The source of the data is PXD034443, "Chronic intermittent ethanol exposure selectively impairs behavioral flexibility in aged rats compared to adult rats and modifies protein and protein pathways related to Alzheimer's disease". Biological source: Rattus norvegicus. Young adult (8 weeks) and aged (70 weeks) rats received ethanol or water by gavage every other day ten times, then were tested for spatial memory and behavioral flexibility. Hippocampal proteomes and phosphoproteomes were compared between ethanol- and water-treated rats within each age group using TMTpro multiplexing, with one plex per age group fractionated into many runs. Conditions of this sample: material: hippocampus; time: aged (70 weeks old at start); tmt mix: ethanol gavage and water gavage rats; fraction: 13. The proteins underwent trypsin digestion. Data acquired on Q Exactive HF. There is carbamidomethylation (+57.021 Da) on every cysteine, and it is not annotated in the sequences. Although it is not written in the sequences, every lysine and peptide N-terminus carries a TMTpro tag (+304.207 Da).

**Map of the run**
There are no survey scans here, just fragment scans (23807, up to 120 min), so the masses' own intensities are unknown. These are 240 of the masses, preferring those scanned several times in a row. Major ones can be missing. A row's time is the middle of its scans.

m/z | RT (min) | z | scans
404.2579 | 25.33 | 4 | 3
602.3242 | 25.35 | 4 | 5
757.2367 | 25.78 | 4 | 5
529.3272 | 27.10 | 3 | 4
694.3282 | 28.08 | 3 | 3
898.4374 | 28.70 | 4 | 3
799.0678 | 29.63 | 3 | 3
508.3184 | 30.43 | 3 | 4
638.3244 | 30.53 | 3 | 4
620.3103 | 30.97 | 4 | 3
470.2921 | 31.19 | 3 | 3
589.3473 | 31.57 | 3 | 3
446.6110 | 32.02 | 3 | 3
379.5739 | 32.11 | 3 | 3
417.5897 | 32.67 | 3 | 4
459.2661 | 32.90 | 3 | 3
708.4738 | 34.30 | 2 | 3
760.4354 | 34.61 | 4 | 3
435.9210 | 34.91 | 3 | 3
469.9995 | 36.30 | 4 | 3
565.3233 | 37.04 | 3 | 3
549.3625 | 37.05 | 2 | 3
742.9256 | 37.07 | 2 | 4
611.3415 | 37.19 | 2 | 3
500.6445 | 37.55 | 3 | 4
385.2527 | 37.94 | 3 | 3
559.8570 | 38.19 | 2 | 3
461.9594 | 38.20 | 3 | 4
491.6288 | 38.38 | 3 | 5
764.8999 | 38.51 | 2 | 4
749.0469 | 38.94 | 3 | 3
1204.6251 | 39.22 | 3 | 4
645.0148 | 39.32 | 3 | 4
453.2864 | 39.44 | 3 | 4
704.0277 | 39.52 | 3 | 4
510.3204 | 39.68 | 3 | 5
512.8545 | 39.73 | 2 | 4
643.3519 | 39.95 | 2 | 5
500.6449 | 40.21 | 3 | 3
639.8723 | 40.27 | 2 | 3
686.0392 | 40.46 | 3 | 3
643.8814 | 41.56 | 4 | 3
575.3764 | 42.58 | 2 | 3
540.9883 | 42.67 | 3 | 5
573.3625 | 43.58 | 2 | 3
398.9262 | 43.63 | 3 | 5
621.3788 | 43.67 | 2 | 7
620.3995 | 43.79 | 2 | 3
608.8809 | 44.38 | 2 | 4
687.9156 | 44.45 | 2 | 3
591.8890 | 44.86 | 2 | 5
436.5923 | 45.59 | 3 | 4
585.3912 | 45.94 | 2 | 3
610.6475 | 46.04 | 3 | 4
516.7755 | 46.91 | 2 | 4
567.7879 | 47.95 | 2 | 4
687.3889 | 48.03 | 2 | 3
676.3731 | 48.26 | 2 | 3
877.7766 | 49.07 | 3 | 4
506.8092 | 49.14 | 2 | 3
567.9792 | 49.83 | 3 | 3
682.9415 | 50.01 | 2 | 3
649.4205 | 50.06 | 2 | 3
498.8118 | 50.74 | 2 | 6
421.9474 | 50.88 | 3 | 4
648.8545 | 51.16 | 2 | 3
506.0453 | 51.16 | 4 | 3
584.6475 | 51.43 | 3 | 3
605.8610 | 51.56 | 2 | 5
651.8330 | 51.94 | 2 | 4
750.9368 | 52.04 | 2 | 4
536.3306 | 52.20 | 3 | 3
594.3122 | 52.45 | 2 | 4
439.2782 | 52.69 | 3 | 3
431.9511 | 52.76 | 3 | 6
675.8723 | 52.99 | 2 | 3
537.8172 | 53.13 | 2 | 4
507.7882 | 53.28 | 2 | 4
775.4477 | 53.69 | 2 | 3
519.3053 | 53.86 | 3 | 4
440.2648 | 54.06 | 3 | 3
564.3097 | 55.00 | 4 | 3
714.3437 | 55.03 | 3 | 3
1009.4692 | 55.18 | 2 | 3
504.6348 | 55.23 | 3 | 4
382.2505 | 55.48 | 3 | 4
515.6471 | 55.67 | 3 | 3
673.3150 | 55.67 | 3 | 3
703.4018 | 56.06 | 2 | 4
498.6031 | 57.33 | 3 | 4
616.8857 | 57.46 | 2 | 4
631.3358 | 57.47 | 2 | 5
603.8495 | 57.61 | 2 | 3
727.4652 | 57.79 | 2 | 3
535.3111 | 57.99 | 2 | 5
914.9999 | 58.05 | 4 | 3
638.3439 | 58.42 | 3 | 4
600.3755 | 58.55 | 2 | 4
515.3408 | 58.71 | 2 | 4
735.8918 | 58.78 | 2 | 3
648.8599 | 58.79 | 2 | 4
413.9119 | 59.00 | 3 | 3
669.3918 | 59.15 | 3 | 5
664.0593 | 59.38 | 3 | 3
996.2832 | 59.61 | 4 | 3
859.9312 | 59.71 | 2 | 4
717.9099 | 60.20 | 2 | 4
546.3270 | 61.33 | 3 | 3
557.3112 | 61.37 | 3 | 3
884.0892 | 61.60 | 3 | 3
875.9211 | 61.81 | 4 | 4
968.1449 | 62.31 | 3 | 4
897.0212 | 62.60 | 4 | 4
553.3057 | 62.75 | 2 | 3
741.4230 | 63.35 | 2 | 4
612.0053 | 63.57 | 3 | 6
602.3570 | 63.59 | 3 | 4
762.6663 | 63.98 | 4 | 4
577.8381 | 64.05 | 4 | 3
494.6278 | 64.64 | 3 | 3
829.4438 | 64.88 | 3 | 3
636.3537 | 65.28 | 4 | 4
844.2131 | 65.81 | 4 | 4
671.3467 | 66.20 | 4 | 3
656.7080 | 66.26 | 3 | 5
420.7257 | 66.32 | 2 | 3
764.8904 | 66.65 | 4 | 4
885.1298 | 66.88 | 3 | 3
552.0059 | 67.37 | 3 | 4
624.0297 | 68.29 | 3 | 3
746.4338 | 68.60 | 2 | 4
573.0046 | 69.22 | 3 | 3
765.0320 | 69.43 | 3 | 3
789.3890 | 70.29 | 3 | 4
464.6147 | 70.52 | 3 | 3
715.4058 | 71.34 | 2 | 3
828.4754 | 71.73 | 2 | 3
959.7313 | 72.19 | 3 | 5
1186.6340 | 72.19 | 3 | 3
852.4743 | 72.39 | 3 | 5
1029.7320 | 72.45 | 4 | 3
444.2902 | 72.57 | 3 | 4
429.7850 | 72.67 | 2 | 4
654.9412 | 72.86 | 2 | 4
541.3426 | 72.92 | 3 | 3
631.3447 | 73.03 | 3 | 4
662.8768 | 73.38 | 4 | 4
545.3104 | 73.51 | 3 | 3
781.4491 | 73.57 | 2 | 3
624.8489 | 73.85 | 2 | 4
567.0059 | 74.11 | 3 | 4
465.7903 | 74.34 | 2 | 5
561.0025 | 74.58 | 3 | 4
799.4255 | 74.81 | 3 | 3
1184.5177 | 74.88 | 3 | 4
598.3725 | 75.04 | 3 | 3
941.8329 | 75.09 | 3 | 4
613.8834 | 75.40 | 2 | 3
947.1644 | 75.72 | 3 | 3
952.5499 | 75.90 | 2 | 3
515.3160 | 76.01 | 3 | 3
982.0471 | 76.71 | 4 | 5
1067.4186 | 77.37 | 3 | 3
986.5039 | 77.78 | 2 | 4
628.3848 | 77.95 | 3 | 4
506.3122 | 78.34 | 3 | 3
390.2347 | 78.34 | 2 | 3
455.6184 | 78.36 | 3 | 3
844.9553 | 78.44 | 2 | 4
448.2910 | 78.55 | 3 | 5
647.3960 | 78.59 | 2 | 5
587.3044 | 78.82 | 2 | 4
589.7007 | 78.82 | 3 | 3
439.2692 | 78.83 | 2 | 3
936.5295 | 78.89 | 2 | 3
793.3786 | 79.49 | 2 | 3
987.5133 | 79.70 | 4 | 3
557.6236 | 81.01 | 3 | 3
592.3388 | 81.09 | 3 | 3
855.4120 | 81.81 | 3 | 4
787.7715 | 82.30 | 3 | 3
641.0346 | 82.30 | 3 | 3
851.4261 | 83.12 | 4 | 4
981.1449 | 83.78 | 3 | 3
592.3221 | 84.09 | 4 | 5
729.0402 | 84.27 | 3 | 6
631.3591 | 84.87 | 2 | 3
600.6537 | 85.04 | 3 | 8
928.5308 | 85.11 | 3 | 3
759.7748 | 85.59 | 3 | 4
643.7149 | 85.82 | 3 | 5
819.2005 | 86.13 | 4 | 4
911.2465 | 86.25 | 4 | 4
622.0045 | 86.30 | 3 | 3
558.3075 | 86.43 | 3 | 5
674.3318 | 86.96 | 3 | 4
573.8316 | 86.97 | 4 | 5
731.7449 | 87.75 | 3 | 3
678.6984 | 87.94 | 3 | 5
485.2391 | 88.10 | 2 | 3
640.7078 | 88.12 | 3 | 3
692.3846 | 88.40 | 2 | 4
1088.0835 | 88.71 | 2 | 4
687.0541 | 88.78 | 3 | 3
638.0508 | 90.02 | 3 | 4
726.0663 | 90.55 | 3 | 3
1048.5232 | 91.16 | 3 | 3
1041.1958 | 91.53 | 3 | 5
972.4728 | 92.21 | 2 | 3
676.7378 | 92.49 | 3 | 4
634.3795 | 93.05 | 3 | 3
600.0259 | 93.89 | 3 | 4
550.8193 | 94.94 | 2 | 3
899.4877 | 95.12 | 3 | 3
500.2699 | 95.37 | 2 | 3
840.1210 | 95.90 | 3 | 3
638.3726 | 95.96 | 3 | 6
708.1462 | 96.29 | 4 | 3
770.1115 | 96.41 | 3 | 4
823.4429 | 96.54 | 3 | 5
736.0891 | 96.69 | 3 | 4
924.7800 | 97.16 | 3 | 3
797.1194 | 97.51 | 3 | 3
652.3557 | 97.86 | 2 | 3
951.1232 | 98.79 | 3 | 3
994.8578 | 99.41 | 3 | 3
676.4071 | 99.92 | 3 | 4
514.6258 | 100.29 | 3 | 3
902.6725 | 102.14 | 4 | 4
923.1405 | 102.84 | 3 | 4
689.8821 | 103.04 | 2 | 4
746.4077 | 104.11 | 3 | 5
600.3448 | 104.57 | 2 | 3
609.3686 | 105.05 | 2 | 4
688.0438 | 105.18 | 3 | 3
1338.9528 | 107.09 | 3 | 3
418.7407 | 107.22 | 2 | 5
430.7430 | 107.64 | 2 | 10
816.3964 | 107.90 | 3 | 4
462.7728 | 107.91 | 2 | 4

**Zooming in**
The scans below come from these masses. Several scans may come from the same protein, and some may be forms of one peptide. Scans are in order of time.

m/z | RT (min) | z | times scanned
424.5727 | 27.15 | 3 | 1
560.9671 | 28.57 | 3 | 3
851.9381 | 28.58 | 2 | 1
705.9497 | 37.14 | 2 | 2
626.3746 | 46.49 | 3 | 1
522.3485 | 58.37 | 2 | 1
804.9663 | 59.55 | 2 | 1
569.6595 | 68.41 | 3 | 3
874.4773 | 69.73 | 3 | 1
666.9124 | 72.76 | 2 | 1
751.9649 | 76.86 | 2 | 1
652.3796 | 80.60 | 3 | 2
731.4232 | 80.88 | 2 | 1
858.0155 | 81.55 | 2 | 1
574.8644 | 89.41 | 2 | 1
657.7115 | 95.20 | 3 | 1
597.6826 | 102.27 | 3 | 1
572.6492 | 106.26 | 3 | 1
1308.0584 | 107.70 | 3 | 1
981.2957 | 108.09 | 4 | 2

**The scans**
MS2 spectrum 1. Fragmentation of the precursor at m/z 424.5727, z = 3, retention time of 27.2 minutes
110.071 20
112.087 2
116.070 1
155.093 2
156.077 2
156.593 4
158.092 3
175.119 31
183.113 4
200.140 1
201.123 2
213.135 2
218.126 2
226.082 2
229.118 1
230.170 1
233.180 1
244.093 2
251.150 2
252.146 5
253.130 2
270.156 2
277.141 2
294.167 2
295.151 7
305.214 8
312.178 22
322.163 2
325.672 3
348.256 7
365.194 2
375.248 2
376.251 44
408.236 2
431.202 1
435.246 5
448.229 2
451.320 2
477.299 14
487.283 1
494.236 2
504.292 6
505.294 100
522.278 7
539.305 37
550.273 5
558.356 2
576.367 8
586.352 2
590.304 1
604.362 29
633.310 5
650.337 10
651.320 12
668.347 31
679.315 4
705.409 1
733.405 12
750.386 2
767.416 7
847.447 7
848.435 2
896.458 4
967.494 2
Putative peptide: AEVENLHR (confidence 99%)
Protein: Myelin-oligodendrocyte glycoprotein (Mog, Q63345)
Fragment assignments:
175.119 y_1 +R
312.178 y_2 +H
156.593 y_2 2+
213.135 y_3 2+ +L
539.305 y_4 +N
270.156 y_4 2+
668.347 y_5 +E
767.416 y_6 +V
896.458 y_7 +E
376.251 b_1 +A
505.294 b_2 +E
604.362 b_3 +V
733.405 b_4 +E
847.447 b_5 +N
158.092 y_1-NH3
294.167 y_2-H2O
295.151 y_2-NH3
408.236 y_3-NH3
522.278 y_4-NH3
650.337 y_5-H2O
651.320 y_5-NH3
325.672 y_5-H2O 2+
750.386 y_6-NH3
487.283 b_2-H2O
586.352 b_3-H2O
348.256 a_1
477.299 a_2
576.367 a_3
705.409 a_4
201.123 int(EV-CO)
226.082 int(EN-H2O)
229.118 int(EV)
244.093 int(EN)
251.150 int(LH)
365.194 int(NLH)
494.236 int(ENLH)
110.071 H immonium
112.087 R-NH3 immonium
305.214 whole tag

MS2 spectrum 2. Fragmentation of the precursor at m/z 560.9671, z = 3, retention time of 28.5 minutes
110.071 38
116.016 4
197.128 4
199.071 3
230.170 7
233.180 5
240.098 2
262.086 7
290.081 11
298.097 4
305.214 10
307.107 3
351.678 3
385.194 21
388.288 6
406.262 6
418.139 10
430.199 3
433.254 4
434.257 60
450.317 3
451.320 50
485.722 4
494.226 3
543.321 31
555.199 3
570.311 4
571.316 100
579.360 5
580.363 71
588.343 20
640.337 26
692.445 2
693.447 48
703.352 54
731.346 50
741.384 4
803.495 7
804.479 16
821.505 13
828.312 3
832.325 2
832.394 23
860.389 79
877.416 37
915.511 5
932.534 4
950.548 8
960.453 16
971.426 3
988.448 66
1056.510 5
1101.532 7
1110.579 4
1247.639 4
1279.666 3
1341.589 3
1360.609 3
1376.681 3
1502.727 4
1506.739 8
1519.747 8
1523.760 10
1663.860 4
Putative peptide: EHCEQLEK (confidence 99%)
Protein: Cytochrome b-c1 complex subunit 6, mitochondrial (Uqcrh, Q5M9I5)
Fragment assignments:
451.320 y_1 +K
580.363 y_2 +E
693.447 y_3 +L
821.505 y_4 +Q
950.548 y_5 +E
1110.579 y_6 +C
1247.639 y_7 +H
434.257 b_1 +E
571.316 b_2 +H
731.346 b_3 +C
860.389 b_4 +E
988.448 b_5 +Q
1101.532 b_6 +L
803.495 y_4-H2O
804.479 y_4-NH3
932.534 y_5-H2O
971.426 b_5-NH3
485.722 b_5-H2O 2+
406.262 a_1
543.321 a_2
703.352 a_3
832.394 a_4
960.453 a_5
262.086 int(CE-CO)
290.081 int(CE)
298.097 int(HC)
418.139 int(CEQ)
555.199 int(HCEQ)
110.071 H immonium
305.214 whole tag

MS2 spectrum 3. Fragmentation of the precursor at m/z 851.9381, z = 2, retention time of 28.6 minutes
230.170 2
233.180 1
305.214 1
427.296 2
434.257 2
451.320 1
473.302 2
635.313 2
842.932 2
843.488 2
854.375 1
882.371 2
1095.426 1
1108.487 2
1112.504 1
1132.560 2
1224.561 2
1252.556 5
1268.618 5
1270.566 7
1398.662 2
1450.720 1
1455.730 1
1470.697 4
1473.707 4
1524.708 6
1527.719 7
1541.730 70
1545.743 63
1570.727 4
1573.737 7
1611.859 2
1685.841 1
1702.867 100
Putative peptide: EHCEQLEK with a sodium ion in place of a proton (+21.982 Da); the site is not settled (confidence 40%)
Protein: Cytochrome b-c1 complex subunit 6, mitochondrial (Uqcrh, Q5M9I5), if the peptide is right
Fragment assignments:
451.320 y_1 +K
843.488 y_4 +QLE[+21.9819]
1132.560 y_6 +CE
635.313 y_7 2+ +H
434.257 b_1 +E
1252.556 b_7
1224.561 a_7
842.932 precursor-H2O 2+
1702.867 precursor
305.214 whole tag

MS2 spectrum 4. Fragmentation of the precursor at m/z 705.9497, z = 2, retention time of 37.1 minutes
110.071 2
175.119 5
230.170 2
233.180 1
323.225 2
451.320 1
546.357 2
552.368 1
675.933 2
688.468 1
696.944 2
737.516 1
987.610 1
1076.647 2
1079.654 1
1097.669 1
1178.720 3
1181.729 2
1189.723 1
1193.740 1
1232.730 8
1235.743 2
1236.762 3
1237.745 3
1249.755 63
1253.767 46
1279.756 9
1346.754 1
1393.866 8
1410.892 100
Putative peptide: KLSGLER (confidence 55%); alternatively KLSGIER (confidence 30%)
The sequence fits with Ile and with Leu.
Protein: Spectrin beta chain (LOC314251, A6HCB4)
Fragment assignments for the first candidate:
175.119 y_1 +R
737.516 b_1 +K
1236.762 b_6
696.944 precursor-H2O 2+
1410.892 precursor

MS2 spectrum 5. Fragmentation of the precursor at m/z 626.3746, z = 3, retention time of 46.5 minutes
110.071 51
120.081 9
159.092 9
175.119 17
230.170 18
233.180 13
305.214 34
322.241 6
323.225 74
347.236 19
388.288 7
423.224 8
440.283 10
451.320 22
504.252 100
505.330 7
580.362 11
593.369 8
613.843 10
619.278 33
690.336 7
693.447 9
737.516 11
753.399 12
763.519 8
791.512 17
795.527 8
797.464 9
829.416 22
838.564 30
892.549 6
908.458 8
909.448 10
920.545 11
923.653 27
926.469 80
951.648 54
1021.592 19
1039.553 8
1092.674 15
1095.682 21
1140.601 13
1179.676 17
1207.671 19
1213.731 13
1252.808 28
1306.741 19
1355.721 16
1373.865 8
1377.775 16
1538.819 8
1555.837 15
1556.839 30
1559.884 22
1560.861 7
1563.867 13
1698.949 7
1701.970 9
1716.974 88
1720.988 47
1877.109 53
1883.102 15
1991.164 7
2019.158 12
Putative peptide: KTLPPLN[+0.9840]GGQSR (confidence 99%)
Protein: Adenylate kinase 5 (Ak5, A0A8I6GL77)
Fragment assignments:
175.119 y_1 +R
504.252 y_5
619.278 y_6 +N[+0.9840]
829.416 y_8 +PL
926.469 y_9 +P
1039.553 y_10 +L
1140.601 y_11 +T
737.516 b_1 +K
838.564 b_2 +T
951.648 b_3 +L
1373.865 b_7
908.458 y_9-H2O
909.448 y_9-NH3
923.653 a_3
1877.109 precursor
423.224 int(PPLN[+0.9840])
305.214 whole tag

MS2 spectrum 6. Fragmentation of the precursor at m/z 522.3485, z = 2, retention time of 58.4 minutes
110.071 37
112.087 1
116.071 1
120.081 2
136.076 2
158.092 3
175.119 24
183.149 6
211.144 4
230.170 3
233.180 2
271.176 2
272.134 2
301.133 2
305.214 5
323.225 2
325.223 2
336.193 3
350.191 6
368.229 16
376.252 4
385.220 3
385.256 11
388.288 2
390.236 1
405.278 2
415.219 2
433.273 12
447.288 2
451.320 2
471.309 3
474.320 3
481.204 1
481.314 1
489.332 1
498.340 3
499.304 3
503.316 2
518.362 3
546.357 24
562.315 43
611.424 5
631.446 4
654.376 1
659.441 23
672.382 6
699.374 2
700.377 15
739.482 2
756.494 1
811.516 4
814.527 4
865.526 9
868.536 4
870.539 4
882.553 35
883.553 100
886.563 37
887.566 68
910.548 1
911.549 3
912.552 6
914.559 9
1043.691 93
Putative peptide: AGLIPIR (confidence 90%)
Protein: S1 RNA-binding domain-containing protein 1 (Srbd1, D4A9B0)
Fragment assignments:
175.119 y_1 +R
385.256 y_3 +PI
498.340 y_4 +I
611.424 y_5 +L
376.252 b_1 +A
433.273 b_2 +G
546.357 b_3 +L
659.441 b_4 +I
756.494 b_5 +P
158.092 y_1-NH3
271.176 y_2-NH3
368.229 y_3-NH3
481.314 y_4-NH3
405.278 a_2
518.362 a_3
631.446 a_4
1043.691 precursor
112.087 R-NH3 immonium
305.214 whole tag

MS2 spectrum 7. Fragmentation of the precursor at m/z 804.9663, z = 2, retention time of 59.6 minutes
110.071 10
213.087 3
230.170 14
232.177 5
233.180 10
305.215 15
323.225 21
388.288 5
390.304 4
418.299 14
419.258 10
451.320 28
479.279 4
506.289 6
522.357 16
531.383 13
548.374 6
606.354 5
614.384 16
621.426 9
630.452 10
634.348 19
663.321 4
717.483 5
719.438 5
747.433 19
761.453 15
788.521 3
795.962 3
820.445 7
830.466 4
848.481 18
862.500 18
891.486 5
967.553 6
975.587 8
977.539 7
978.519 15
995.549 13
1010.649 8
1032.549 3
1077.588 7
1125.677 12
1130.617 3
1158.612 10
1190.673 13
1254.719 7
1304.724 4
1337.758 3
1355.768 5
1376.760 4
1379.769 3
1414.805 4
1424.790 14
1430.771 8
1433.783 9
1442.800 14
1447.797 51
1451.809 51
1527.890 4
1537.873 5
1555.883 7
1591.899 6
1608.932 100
Putative peptide: NSQLTFYK (confidence 99%)
Protein: Spectrin beta chain (LOC314251, A6HCB4)
Fragment assignments:
451.320 y_1 +K
614.384 y_2 +Y
761.453 y_3 +F
862.500 y_4 +T
975.587 y_5 +L
1190.673 y_7 +SQ
419.258 b_1 +N
506.289 b_2 +S
634.348 b_3 +Q
747.433 b_4 +L
848.481 b_5 +T
995.549 b_6 +F
1158.612 b_7 +Y
830.466 b_5-H2O
977.539 b_6-H2O
978.519 b_6-NH3
606.354 a_3
719.438 a_4
967.553 a_6
1130.617 a_7
795.962 precursor-H2O 2+
1608.932 precursor
305.215 whole tag

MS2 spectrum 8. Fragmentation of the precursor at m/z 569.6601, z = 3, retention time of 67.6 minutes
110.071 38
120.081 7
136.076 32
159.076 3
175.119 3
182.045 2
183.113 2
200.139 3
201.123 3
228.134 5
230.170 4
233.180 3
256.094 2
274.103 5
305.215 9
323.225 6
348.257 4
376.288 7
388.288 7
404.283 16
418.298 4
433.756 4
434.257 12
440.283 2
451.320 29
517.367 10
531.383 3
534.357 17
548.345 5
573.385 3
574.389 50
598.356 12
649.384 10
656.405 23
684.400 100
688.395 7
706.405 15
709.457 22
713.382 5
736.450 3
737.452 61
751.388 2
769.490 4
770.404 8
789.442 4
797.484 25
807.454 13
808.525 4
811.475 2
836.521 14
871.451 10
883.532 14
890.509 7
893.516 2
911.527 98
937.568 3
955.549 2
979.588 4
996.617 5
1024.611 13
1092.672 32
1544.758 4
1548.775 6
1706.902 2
Putative peptide: VLGYVTGDM[+15.9949]K (confidence 99%)
Protein: Urea transporter 1 (Slc14a1, P97689)
Fragment assignments:
451.320 y_1 +K
598.356 y_2 +M[+15.9949]
713.382 y_3 +D
770.404 y_4 +G
871.451 y_5 +T
404.283 b_1 +V
517.367 b_2 +L
574.389 b_3 +G
737.452 b_4 +Y
836.521 b_5 +V
937.568 b_6 +T
534.357 y_2-CH4SO
649.384 y_3-CH4SO
706.405 y_4-CH4SO
807.454 y_5-CH4SO
376.288 a_1
709.457 a_4
808.525 a_5
256.094 int(TGD-H2O)
274.103 int(TGD)
136.076 Y immonium
305.215 whole tag

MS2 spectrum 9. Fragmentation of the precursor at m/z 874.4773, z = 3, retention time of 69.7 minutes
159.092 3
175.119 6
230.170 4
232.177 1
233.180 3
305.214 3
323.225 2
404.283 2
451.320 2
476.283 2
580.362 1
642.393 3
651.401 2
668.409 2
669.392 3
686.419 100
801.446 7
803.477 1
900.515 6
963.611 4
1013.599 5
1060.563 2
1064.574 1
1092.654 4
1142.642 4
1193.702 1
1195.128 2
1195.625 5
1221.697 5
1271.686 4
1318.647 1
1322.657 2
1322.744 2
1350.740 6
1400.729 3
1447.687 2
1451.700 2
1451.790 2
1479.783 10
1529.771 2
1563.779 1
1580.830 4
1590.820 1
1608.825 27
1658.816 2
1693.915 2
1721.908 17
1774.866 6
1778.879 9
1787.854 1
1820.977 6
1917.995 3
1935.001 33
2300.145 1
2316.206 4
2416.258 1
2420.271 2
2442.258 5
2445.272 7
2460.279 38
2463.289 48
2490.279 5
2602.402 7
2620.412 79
Putative peptide: PKEEEEEELVDPLTTVR (confidence 99%)
Protein: Cytochrome b-c1 complex subunit 6, mitochondrial (Uqcrh, Q5M9I5)
Fragment assignments:
175.119 y_1 +R
476.283 y_4 +TTV
686.419 y_6 +PL
801.446 y_7 +D
900.515 y_8 +V
1013.599 y_9 +L
1142.642 y_10 +E
1271.686 y_11 +E
1400.729 y_12 +E
1529.771 y_13 +E
1658.816 y_14 +E
1787.854 y_15 +E
963.611 b_3 +PKE
1092.654 b_4 +E
1221.697 b_5 +E
1350.740 b_6 +E
1479.783 b_7 +E
1608.825 b_8 +E
1721.908 b_9 +L
1820.977 b_10 +V
668.409 y_6-H2O
669.392 y_6-NH3
1590.820 b_8-H2O
1917.995 b_11-H2O
1064.574 b_13-H2O 2+
1193.702 a_5
1322.744 a_6
1451.790 a_7
1580.830 a_8
1693.915 a_9
305.214 whole tag

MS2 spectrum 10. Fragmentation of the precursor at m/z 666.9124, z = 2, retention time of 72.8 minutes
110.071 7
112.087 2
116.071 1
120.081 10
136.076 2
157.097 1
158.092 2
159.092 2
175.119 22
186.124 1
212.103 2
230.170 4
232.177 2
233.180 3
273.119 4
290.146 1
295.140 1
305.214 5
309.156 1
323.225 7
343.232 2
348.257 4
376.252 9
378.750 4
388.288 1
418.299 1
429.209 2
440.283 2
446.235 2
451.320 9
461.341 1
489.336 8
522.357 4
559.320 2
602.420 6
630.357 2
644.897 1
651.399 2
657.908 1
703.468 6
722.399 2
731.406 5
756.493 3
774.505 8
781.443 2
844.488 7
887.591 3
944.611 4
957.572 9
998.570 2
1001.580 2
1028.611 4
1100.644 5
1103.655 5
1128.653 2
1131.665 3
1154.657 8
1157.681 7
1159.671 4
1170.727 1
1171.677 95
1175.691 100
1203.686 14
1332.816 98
Putative peptide: AIITALGVDR (confidence 99%)
Protein: Stalled ribosome sensor GCN1 (Gcn1, F1LRI5)
Fragment assignments:
175.119 y_1 +R
290.146 y_2 +D
446.235 y_4 +GV
559.320 y_5 +L
630.357 y_6 +A
731.406 y_7 +T
844.488 y_8 +I
957.572 y_9 +I
376.252 b_1 +A
489.336 b_2 +I
602.420 b_3 +I
703.468 b_4 +T
774.505 b_5 +A
887.591 b_6 +L
944.611 b_7 +G
158.092 y_1-NH3
273.119 y_2-NH3
429.209 y_4-NH3
756.493 b_5-H2O
348.257 a_1
461.341 a_2
657.908 precursor-H2O 2+
1332.816 precursor
112.087 R-NH3 immonium
305.214 whole tag

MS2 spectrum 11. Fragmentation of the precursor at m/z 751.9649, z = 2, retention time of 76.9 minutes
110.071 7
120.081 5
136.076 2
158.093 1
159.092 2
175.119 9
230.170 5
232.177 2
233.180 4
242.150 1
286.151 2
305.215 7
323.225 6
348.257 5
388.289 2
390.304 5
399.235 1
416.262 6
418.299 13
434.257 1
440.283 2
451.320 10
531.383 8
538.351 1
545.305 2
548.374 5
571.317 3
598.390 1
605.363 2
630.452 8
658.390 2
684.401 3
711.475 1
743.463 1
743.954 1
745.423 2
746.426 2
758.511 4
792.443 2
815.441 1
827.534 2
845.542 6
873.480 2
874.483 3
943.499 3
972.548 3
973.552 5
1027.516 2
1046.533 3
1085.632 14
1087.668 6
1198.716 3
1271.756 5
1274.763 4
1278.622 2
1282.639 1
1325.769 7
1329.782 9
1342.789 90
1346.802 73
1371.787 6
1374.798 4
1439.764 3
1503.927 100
Putative peptide: LLVQSIELQR (confidence 99%)
Protein: VPS39 subunit of HOPS complex (Vps39, A0A0G2KA50)
Fragment assignments:
175.119 y_1 +R
416.262 y_3 +LQ
545.305 y_4 +E
658.390 y_5 +I
745.423 y_6 +S
873.480 y_7 +Q
972.548 y_8 +V
1085.632 y_9 +L
418.299 b_1 +L
531.383 b_2 +L
630.452 b_3 +V
758.511 b_4 +Q
845.542 b_5 +S
1087.668 b_7 +IE
158.093 y_1-NH3
286.151 y_2-NH3
399.235 y_3-NH3
827.534 b_5-H2O
390.304 a_1
305.215 whole tag

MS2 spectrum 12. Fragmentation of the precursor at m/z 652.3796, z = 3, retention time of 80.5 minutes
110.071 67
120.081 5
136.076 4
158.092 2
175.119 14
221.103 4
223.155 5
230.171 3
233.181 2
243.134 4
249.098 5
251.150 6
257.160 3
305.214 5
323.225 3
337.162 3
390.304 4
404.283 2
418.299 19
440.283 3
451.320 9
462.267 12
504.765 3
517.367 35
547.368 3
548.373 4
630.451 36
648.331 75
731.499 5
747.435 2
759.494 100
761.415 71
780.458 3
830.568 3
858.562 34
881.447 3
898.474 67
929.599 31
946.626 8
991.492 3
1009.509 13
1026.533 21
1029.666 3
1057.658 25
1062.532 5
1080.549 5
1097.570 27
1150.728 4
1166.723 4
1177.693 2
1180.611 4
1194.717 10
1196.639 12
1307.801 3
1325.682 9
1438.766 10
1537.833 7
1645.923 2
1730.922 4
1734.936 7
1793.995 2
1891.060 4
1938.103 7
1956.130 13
Putative peptide: LVLEVAQHLGESTVR (confidence 99%)
Protein: ATP synthase F(1) complex catalytic subunit beta, mitochondrial (Atp5f1b, P10719)
Fragment assignments:
175.119 y_1 +R
462.267 y_4 +STV
648.331 y_6 +GE
761.415 y_7 +L
898.474 y_8 +H
1026.533 y_9 +Q
1097.570 y_10 +A
1196.639 y_11 +V
1325.682 y_12 +E
1438.766 y_13 +L
1537.833 y_14 +V
418.299 b_1 +L
517.367 b_2 +V
630.451 b_3 +L
759.494 b_4 +E
858.562 b_5 +V
929.599 b_6 +A
1057.658 b_7 +Q
1194.717 b_8 +H
1307.801 b_9 +L
747.435 b_11 2+ +GE
158.092 y_1-NH3
257.160 y_2-NH3
881.447 y_8-NH3
1009.509 y_9-NH3
504.765 y_9-H2O 2+
1080.549 y_10-NH3
1177.693 b_8-NH3
390.304 a_1
731.499 a_4
830.568 a_5
1029.666 a_7
1166.723 a_8
223.155 int(HL-CO)
243.134 int(LE)
251.150 int(HL)
337.162 int(AQH)
110.071 H immonium
305.214 whole tag

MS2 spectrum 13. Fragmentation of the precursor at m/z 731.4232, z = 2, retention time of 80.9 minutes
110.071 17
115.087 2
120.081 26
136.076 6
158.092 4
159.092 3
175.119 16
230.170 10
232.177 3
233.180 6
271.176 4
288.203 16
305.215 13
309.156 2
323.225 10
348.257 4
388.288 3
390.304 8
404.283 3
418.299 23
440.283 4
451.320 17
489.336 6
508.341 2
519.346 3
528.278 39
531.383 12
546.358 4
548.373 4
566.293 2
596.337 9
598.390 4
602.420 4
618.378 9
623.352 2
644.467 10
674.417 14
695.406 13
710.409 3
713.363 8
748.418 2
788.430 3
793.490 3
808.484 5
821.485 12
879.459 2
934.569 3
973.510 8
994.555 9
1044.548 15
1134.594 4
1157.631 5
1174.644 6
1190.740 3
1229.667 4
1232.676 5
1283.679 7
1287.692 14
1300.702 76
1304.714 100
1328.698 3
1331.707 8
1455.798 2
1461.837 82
Putative peptide: LAGQFLE[-18.0106]ELR (confidence 45%); alternatively LAGQFLEE[-18.0106]LR (confidence 45%)
Positional isomers that this scan does not fully resolve.
Protein: Myelin-oligodendrocyte glycoprotein (Mog, Q63345)
Fragment assignments for the first candidate:
175.119 y_1 +R
288.203 y_2 +L
528.278 y_4 +E[-18.0106]E
788.430 y_6 +FL
973.510 y_8 +GQ
1044.548 y_9 +A
418.299 b_1 +L
489.336 b_2 +A
546.358 b_3 +G
674.417 b_4 +Q
821.485 b_5 +F
934.569 b_6 +L
1174.644 b_8 +E[-18.0106]E
158.092 y_1-NH3
271.176 y_2-NH3
623.352 y_5-H2O
390.304 a_1
793.490 a_5
1461.837 precursor
120.081 F immonium
305.215 whole tag

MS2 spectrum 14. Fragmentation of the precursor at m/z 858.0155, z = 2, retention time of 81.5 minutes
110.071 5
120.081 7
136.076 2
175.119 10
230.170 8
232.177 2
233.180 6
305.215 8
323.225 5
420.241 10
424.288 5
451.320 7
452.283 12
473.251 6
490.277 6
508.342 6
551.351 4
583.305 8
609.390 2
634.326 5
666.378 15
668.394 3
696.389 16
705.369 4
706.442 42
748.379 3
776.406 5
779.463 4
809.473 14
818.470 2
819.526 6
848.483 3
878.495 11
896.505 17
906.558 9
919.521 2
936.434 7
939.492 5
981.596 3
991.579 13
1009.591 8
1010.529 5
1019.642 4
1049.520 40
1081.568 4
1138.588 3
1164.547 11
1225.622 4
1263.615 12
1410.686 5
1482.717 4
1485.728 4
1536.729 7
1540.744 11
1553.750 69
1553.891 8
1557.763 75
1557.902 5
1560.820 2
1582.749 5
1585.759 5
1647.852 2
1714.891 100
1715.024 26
Putative peptide: DYLLSLPTGK (confidence 99%)
Protein: VPS39 subunit of HOPS complex (Vps39, A0A0G2KA50)
Fragment assignments:
451.320 y_1 +K
508.342 y_2 +G
609.390 y_3 +T
706.442 y_4 +P
819.526 y_5 +L
906.558 y_6 +S
1019.642 y_7 +L
420.241 b_1 +D
583.305 b_2 +Y
696.389 b_3 +L
809.473 b_4 +L
896.505 b_5 +S
1009.591 b_6 +L
878.495 b_5-H2O
991.579 b_6-H2O
668.394 a_3
981.596 a_6
1715.024 precursor
136.076 Y immonium
305.215 whole tag
Probable second peptide in the scan: FVDLCAAGSPFAR [z=2] - y_1 175.119, y_4 490.277, b_2 551.351, y_6 634.326, b_3 666.378, y_7 705.369, y_8 776.406, b_4 779.463, y_9 936.434, b_5 939.492, b_6 1010.529, y_10 1049.520, b_7 1081.568, b_8 1138.588, y_11 1164.547, b_9 1225.622, y_12 1263.615

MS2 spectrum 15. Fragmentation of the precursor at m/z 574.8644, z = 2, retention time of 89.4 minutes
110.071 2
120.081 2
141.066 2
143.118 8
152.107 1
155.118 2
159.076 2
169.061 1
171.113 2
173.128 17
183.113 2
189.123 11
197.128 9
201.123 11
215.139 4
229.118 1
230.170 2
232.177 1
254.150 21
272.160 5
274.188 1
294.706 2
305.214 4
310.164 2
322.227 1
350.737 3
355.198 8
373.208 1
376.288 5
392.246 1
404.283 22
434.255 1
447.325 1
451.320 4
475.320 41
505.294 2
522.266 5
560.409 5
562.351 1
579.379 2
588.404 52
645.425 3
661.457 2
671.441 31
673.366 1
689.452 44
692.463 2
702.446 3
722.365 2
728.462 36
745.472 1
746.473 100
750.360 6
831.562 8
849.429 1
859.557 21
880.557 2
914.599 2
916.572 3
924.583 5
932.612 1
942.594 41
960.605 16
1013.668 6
Putative peptide: VALTGLTVA (confidence 99%)
Protein: ATP synthase F(1) complex catalytic subunit beta, mitochondrial (Atp5f1b, P10719)
Fragment assignments:
189.123 y_2 +VA
404.283 b_1 +V
475.320 b_2 +A
588.404 b_3 +L
689.452 b_4 +T
746.473 b_5 +G
859.557 b_6 +L
960.605 b_7 +T
171.113 y_2-H2O
272.160 y_3-H2O
671.441 b_4-H2O
728.462 b_5-H2O
942.594 b_7-H2O
376.288 a_1
447.325 a_2
560.409 a_3
661.457 a_4
831.562 a_6
932.612 a_7
141.066 int(TG-H2O)
159.076 int(TG)
173.128 int(TV-CO)
183.113 int(TV-H2O)
197.128 int(LT-H2O)
201.123 int(TV)
215.139 int(LT)
373.208 int(TGLT)
305.214 whole tag

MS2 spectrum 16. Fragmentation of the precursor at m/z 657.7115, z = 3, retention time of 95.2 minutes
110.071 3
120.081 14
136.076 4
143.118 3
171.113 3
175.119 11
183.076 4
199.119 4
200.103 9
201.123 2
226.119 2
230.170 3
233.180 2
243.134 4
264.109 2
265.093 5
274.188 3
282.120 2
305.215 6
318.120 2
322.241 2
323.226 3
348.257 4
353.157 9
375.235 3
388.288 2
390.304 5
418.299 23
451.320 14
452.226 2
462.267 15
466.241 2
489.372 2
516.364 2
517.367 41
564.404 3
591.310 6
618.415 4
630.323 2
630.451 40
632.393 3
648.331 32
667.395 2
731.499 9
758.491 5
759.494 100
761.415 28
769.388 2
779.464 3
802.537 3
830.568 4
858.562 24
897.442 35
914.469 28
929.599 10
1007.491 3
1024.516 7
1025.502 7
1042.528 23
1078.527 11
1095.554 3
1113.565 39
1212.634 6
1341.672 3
Against scan 12, this peptide measures about 16.00 Da heavier. Shared peaks include that scan's b_3, b_4, b_5, b_6, y_1, y_4, y_6 and y_7. Shifted by that mass: scan 12's y_8 to 914.469, y_9 to 1042.528, y_10 to 1113.565, y_11 to 1212.634, y_12 to 1341.672.
Putative peptide: LVLEVAQH[+15.9949]LGESTVR (confidence 90%)
Protein: ATP synthase F(1) complex catalytic subunit beta, mitochondrial (Atp5f1b, P10719)
Fragment assignments:
175.119 y_1 +R
274.188 y_2 +V
375.235 y_3 +T
462.267 y_4 +S
591.310 y_5 +E
648.331 y_6 +G
761.415 y_7 +L
914.469 y_8 +H[+15.9949]
1042.528 y_9 +Q
1113.565 y_10 +A
1212.634 y_11 +V
1341.672 y_12 +E
418.299 b_1 +L
517.367 b_2 +V
630.451 b_3 +L
759.494 b_4 +E
858.562 b_5 +V
929.599 b_6 +A
630.323 y_6-H2O
897.442 y_8-NH3
1024.516 y_9-H2O
1025.502 y_9-NH3
1095.554 y_10-H2O
390.304 a_1
489.372 a_2
731.499 a_4
830.568 a_5
143.118 int(VA-CO)
171.113 int(VA)
200.103 int(AQ)
201.123 int(TV)
243.134 int(LE)
282.120 int(QH[+15.9949])
353.157 int(AQH[+15.9949])
452.226 int(VAQH[+15.9949])
466.241 int(AQH[+15.9949]L)
110.071 H immonium
305.215 whole tag

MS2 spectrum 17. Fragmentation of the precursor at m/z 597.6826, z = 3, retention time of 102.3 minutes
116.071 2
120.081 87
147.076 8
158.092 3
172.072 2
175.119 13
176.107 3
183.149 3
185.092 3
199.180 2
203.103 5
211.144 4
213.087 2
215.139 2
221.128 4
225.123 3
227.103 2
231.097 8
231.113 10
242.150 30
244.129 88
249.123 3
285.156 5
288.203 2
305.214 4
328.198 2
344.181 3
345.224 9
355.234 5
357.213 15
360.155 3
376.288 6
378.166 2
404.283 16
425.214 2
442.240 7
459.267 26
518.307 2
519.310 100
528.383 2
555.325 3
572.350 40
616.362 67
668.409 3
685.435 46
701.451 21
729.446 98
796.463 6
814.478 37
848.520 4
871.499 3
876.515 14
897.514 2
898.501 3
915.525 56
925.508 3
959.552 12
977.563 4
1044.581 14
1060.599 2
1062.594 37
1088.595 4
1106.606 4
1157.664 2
Putative peptide: VDPLFTELLNGIR (confidence 99%)
Protein: Stalled ribosome sensor GCN1 (Gcn1, F1LRI5)
Fragment assignments:
175.119 y_1 +R
288.203 y_2 +I
345.224 y_3 +G
459.267 y_4 +N
572.350 y_5 +L
685.435 y_6 +L
814.478 y_7 +E
915.525 y_8 +T
1062.594 y_9 +F
404.283 b_1 +V
519.310 b_2 +D
616.362 b_3 +P
729.446 b_4 +L
876.515 b_5 +F
977.563 b_6 +T
1106.606 b_7 +E
158.092 y_1-NH3
328.198 y_3-NH3
442.240 y_4-NH3
555.325 y_5-NH3
668.409 y_6-NH3
796.463 y_7-H2O
897.514 y_8-H2O
898.501 y_8-NH3
1044.581 y_9-H2O
1157.664 y_10-H2O
959.552 b_6-H2O
1088.595 b_7-H2O
376.288 a_1
701.451 a_4
848.520 a_5
172.072 int(NG)
183.149 int(PL-CO)
185.092 int(DP-CO)
203.103 int(TE-CO)
211.144 int(PL)
213.087 int(DP)
221.128 int(FT-CO)
231.097 int(TE)
231.113 int(FT-H2O)
249.123 int(FT)
285.156 int(LNG)
344.181 int(TEL)
360.155 int(FTE-H2O)
378.166 int(FTE)
120.081 F immonium
305.214 whole tag

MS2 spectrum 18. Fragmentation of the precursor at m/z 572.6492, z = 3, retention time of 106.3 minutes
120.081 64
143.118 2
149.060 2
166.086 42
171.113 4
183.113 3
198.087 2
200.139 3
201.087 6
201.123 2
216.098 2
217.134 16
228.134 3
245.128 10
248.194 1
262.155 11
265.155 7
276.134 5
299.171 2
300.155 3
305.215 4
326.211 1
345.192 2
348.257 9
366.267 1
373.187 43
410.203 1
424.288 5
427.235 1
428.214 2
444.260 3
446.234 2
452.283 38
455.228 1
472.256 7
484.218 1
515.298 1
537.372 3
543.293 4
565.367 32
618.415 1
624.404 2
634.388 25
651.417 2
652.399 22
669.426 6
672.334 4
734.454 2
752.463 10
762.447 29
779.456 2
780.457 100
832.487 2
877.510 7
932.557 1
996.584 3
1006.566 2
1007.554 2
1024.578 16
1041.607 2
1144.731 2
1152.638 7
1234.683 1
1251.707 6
Putative peptide: FLSQPFQVAEVF (confidence 99%)
Protein: ATP synthase F(1) complex catalytic subunit beta, mitochondrial (Atp5f1b, P10719)
Fragment assignments:
166.086 y_1 +F
265.155 y_2 +V
452.283 b_1 +F
565.367 b_2 +L
652.399 b_3 +S
780.457 b_4 +Q
877.510 b_5 +P
1024.578 b_6 +F
1152.638 b_7 +Q
1251.707 b_8 +V
634.388 b_3-H2O
762.447 b_4-H2O
1006.566 b_6-H2O
1007.554 b_6-NH3
1234.683 b_8-NH3
424.288 a_1
537.372 a_2
624.404 a_3
752.463 a_4
996.584 a_6
143.118 int(VA-CO)
171.113 int(VA)
183.113 int(LS-H2O)
198.087 int(SQ-H2O)
200.139 int(QV-CO)
201.087 int(AE)
201.123 int(LS)
216.098 int(SQ)
217.134 int(PF-CO)
228.134 int(QV)
245.128 int(PF)
276.134 int(FQ)
299.171 int(QVA)
300.155 int(VAE)
373.187 int(QPF)
428.214 int(QVAE)
472.256 int(PFQV)
543.293 int(PFQVA)
672.334 int(PFQVAE)
120.081 F immonium
305.215 whole tag

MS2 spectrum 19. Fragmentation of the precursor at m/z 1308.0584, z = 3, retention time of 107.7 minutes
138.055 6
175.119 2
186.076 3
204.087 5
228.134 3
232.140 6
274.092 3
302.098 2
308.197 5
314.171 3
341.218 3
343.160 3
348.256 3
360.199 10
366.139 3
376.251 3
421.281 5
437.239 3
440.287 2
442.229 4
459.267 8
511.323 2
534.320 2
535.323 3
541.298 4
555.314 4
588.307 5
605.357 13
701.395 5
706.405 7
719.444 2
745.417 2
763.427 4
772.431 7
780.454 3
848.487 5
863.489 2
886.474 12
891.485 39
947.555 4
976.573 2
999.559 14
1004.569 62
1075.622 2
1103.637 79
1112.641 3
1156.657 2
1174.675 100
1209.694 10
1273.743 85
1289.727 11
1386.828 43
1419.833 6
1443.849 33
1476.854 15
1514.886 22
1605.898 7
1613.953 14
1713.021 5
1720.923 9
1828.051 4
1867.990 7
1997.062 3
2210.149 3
Putative peptide: AGTATGQIVAVIGAVVDVQFDEGLPPILNALEVQGR (confidence 99%)
Protein: ATP synthase F(1) complex catalytic subunit beta, mitochondrial (Atp5f1b, P10719)
Fragment assignments:
175.119 y_1 +R
232.140 y_2 +G
360.199 y_3 +Q
459.267 y_4 +V
588.307 y_5 +E
701.395 y_6 +L
772.431 y_7 +A
886.474 y_8 +N
999.559 y_9 +L
1112.641 y_10 +I
1209.694 y_11 +P
1419.833 y_13 +LP
1476.854 y_14 +G
1605.898 y_15 +E
1720.923 y_16 +D
1867.990 y_17 +F
2210.149 y_20 +DVQ
376.251 b_1 +A
534.320 b_3 +GT
605.357 b_4 +A
706.405 b_5 +T
763.427 b_6 +G
891.485 b_7 +Q
1004.569 b_8 +I
1103.637 b_9 +V
1174.675 b_10 +A
1273.743 b_11 +V
1386.828 b_12 +I
1443.849 b_13 +G
1514.886 b_14 +A
1613.953 b_15 +V
1713.021 b_16 +V
1828.051 b_17 +D
1289.727 y_12-NH3
745.417 b_6-H2O
1156.657 b_10-H2O
348.256 a_1
863.489 a_7
976.573 a_8
228.134 int(VQ)
302.098 int(DEG)
308.197 int(LPP)
314.171 int(VVD)
341.218 int(QIV)
343.160 int(DVQ)
421.281 int(LPPI)
442.229 int(VDVQ)
535.323 int(PPILN)

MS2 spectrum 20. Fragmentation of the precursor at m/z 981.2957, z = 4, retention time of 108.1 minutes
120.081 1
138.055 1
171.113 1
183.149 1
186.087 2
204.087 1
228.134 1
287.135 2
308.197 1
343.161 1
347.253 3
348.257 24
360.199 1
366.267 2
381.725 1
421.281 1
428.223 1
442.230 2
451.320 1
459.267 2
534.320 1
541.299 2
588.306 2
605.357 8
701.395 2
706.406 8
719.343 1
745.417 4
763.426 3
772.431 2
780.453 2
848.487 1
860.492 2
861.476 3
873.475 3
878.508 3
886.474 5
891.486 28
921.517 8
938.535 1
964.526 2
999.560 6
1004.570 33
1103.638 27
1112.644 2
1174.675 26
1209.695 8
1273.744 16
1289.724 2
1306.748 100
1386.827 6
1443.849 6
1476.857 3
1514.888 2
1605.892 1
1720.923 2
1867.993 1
The same neutral mass as scan 19, at another charge and at about the same time. The peaks in common include that scan's y_8, y_9, y_10, y_11, y_14, y_15, y_16 and y_17.
Putative peptide: AGTATGQIVAVIGAVVDVQFDEGLPPILNALEVQGR (confidence 99%)
Protein: ATP synthase F(1) complex catalytic subunit beta, mitochondrial (Atp5f1b, P10719)
Fragment assignments:
360.199 y_3 +QGR
459.267 y_4 +V
588.306 y_5 +E
701.395 y_6 +L
772.431 y_7 +A
886.474 y_8 +N
999.560 y_9 +L
1112.644 y_10 +I
1209.695 y_11 +P
1306.748 y_12 +P
1476.857 y_14 +GL
1605.892 y_15 +E
1720.923 y_16 +D
1867.993 y_17 +F
534.320 b_3 +AGT
605.357 b_4 +A
706.406 b_5 +T
763.426 b_6 +G
891.486 b_7 +Q
1004.570 b_8 +I
1103.638 b_9 +V
1174.675 b_10 +A
1273.744 b_11 +V
1386.827 b_12 +I
1443.849 b_13 +G
1514.888 b_14 +A
1289.724 y_12-NH3
745.417 b_6-H2O
873.475 b_7-H2O
348.257 a_1
171.113 int(VA)
186.087 int(GQ)
228.134 int(VQ)
287.135 int(TGQ)
308.197 int(LPP)
343.161 int(DVQ)
421.281 int(LPPI)
442.230 int(VDVQ)
120.081 F immonium

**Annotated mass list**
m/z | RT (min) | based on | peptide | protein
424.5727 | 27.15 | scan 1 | AEVENLHR | Mog
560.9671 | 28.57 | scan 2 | EHCEQLEK | Uqcrh
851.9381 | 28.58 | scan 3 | EHCEQLEK, carrying a sodium ion in place of a proton (+21.982 Da) at an undetermined site (only a guess) | Uqcrh, if the peptide is right
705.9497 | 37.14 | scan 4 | KLSGLER (I or L uncertain) | Spectrin beta chain (A6HCB4)
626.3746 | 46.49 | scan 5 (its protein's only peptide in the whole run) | KTLPPLN[+0.9840]GGQSR | Ak5 (rests on one peptide)
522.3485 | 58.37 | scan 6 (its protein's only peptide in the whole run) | AGLIPIR | Srbd1 (rests on one peptide)
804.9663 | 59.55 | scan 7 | NSQLTFYK | Spectrin beta chain (A6HCB4)
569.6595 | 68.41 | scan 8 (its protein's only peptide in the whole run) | VLGYVTGDM[+15.9949]K | Slc14a1 (rests on one peptide)
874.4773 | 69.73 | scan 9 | PKEEEEEELVDPLTTVR | Uqcrh
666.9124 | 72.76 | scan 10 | AIITALGVDR | Gcn1
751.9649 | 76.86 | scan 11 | LLVQSIELQR | Vps39
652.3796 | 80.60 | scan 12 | LVLEVAQHLGESTVR | Atp5f1b
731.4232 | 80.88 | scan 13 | LAGQFLE[-18.0106]ELR (site uncertain) | Mog
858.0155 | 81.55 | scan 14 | DYLLSLPTGK | Vps39
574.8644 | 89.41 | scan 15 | VALTGLTVA | Atp5f1b
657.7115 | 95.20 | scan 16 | LVLEVAQH[+15.9949]LGESTVR | Atp5f1b
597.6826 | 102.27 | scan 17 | VDPLFTELLNGIR | Gcn1
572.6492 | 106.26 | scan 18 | FLSQPFQVAEVF | Atp5f1b
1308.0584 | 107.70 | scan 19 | AGTATGQIVAVIGAVVDVQFDEGLPPILNALEVQGR | Atp5f1b
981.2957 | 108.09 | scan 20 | AGTATGQIVAVIGAVVDVQFDEGLPPILNALEVQGR | Atp5f1b

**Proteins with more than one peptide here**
- Scans 1 and 13: 2 peptides of Myelin-oligodendrocyte glycoprotein (Mog, Q63345). These scans cover residues 186-193 and 233-242 of its 245 residues.
- Scans 2 and 9: 2 peptides of Cytochrome b-c1 complex subunit 6, mitochondrial (Uqcrh, Q5M9I5). These scans cover residues 16-40 of its 89 residues. Scan 3 may belong here too.
- Scans 4 and 7: 2 peptides of Spectrin beta chain (LOC314251, A6HCB4). These scans cover residues 996-1002 and 2231-2238 of its 2347 residues.
- Scans 10 and 17: 2 peptides of Stalled ribosome sensor GCN1 (Gcn1, F1LRI5). These scans cover residues 1872-1881 and 2381-2393 of its 2671 residues.
- Scans 11 and 14: 2 peptides of VPS39 subunit of HOPS complex (Vps39, A0A0G2KA50). These scans cover residues 272-281 and 634-643 of its 884 residues.
- Scans 12, 15, 16, 18, 19 and 20: 4 peptides of ATP synthase F(1) complex catalytic subunit beta, mitochondrial (Atp5f1b, P10719). These scans cover residues 56-91, 95-109, 282-290 and 463-474 of its 529 residues.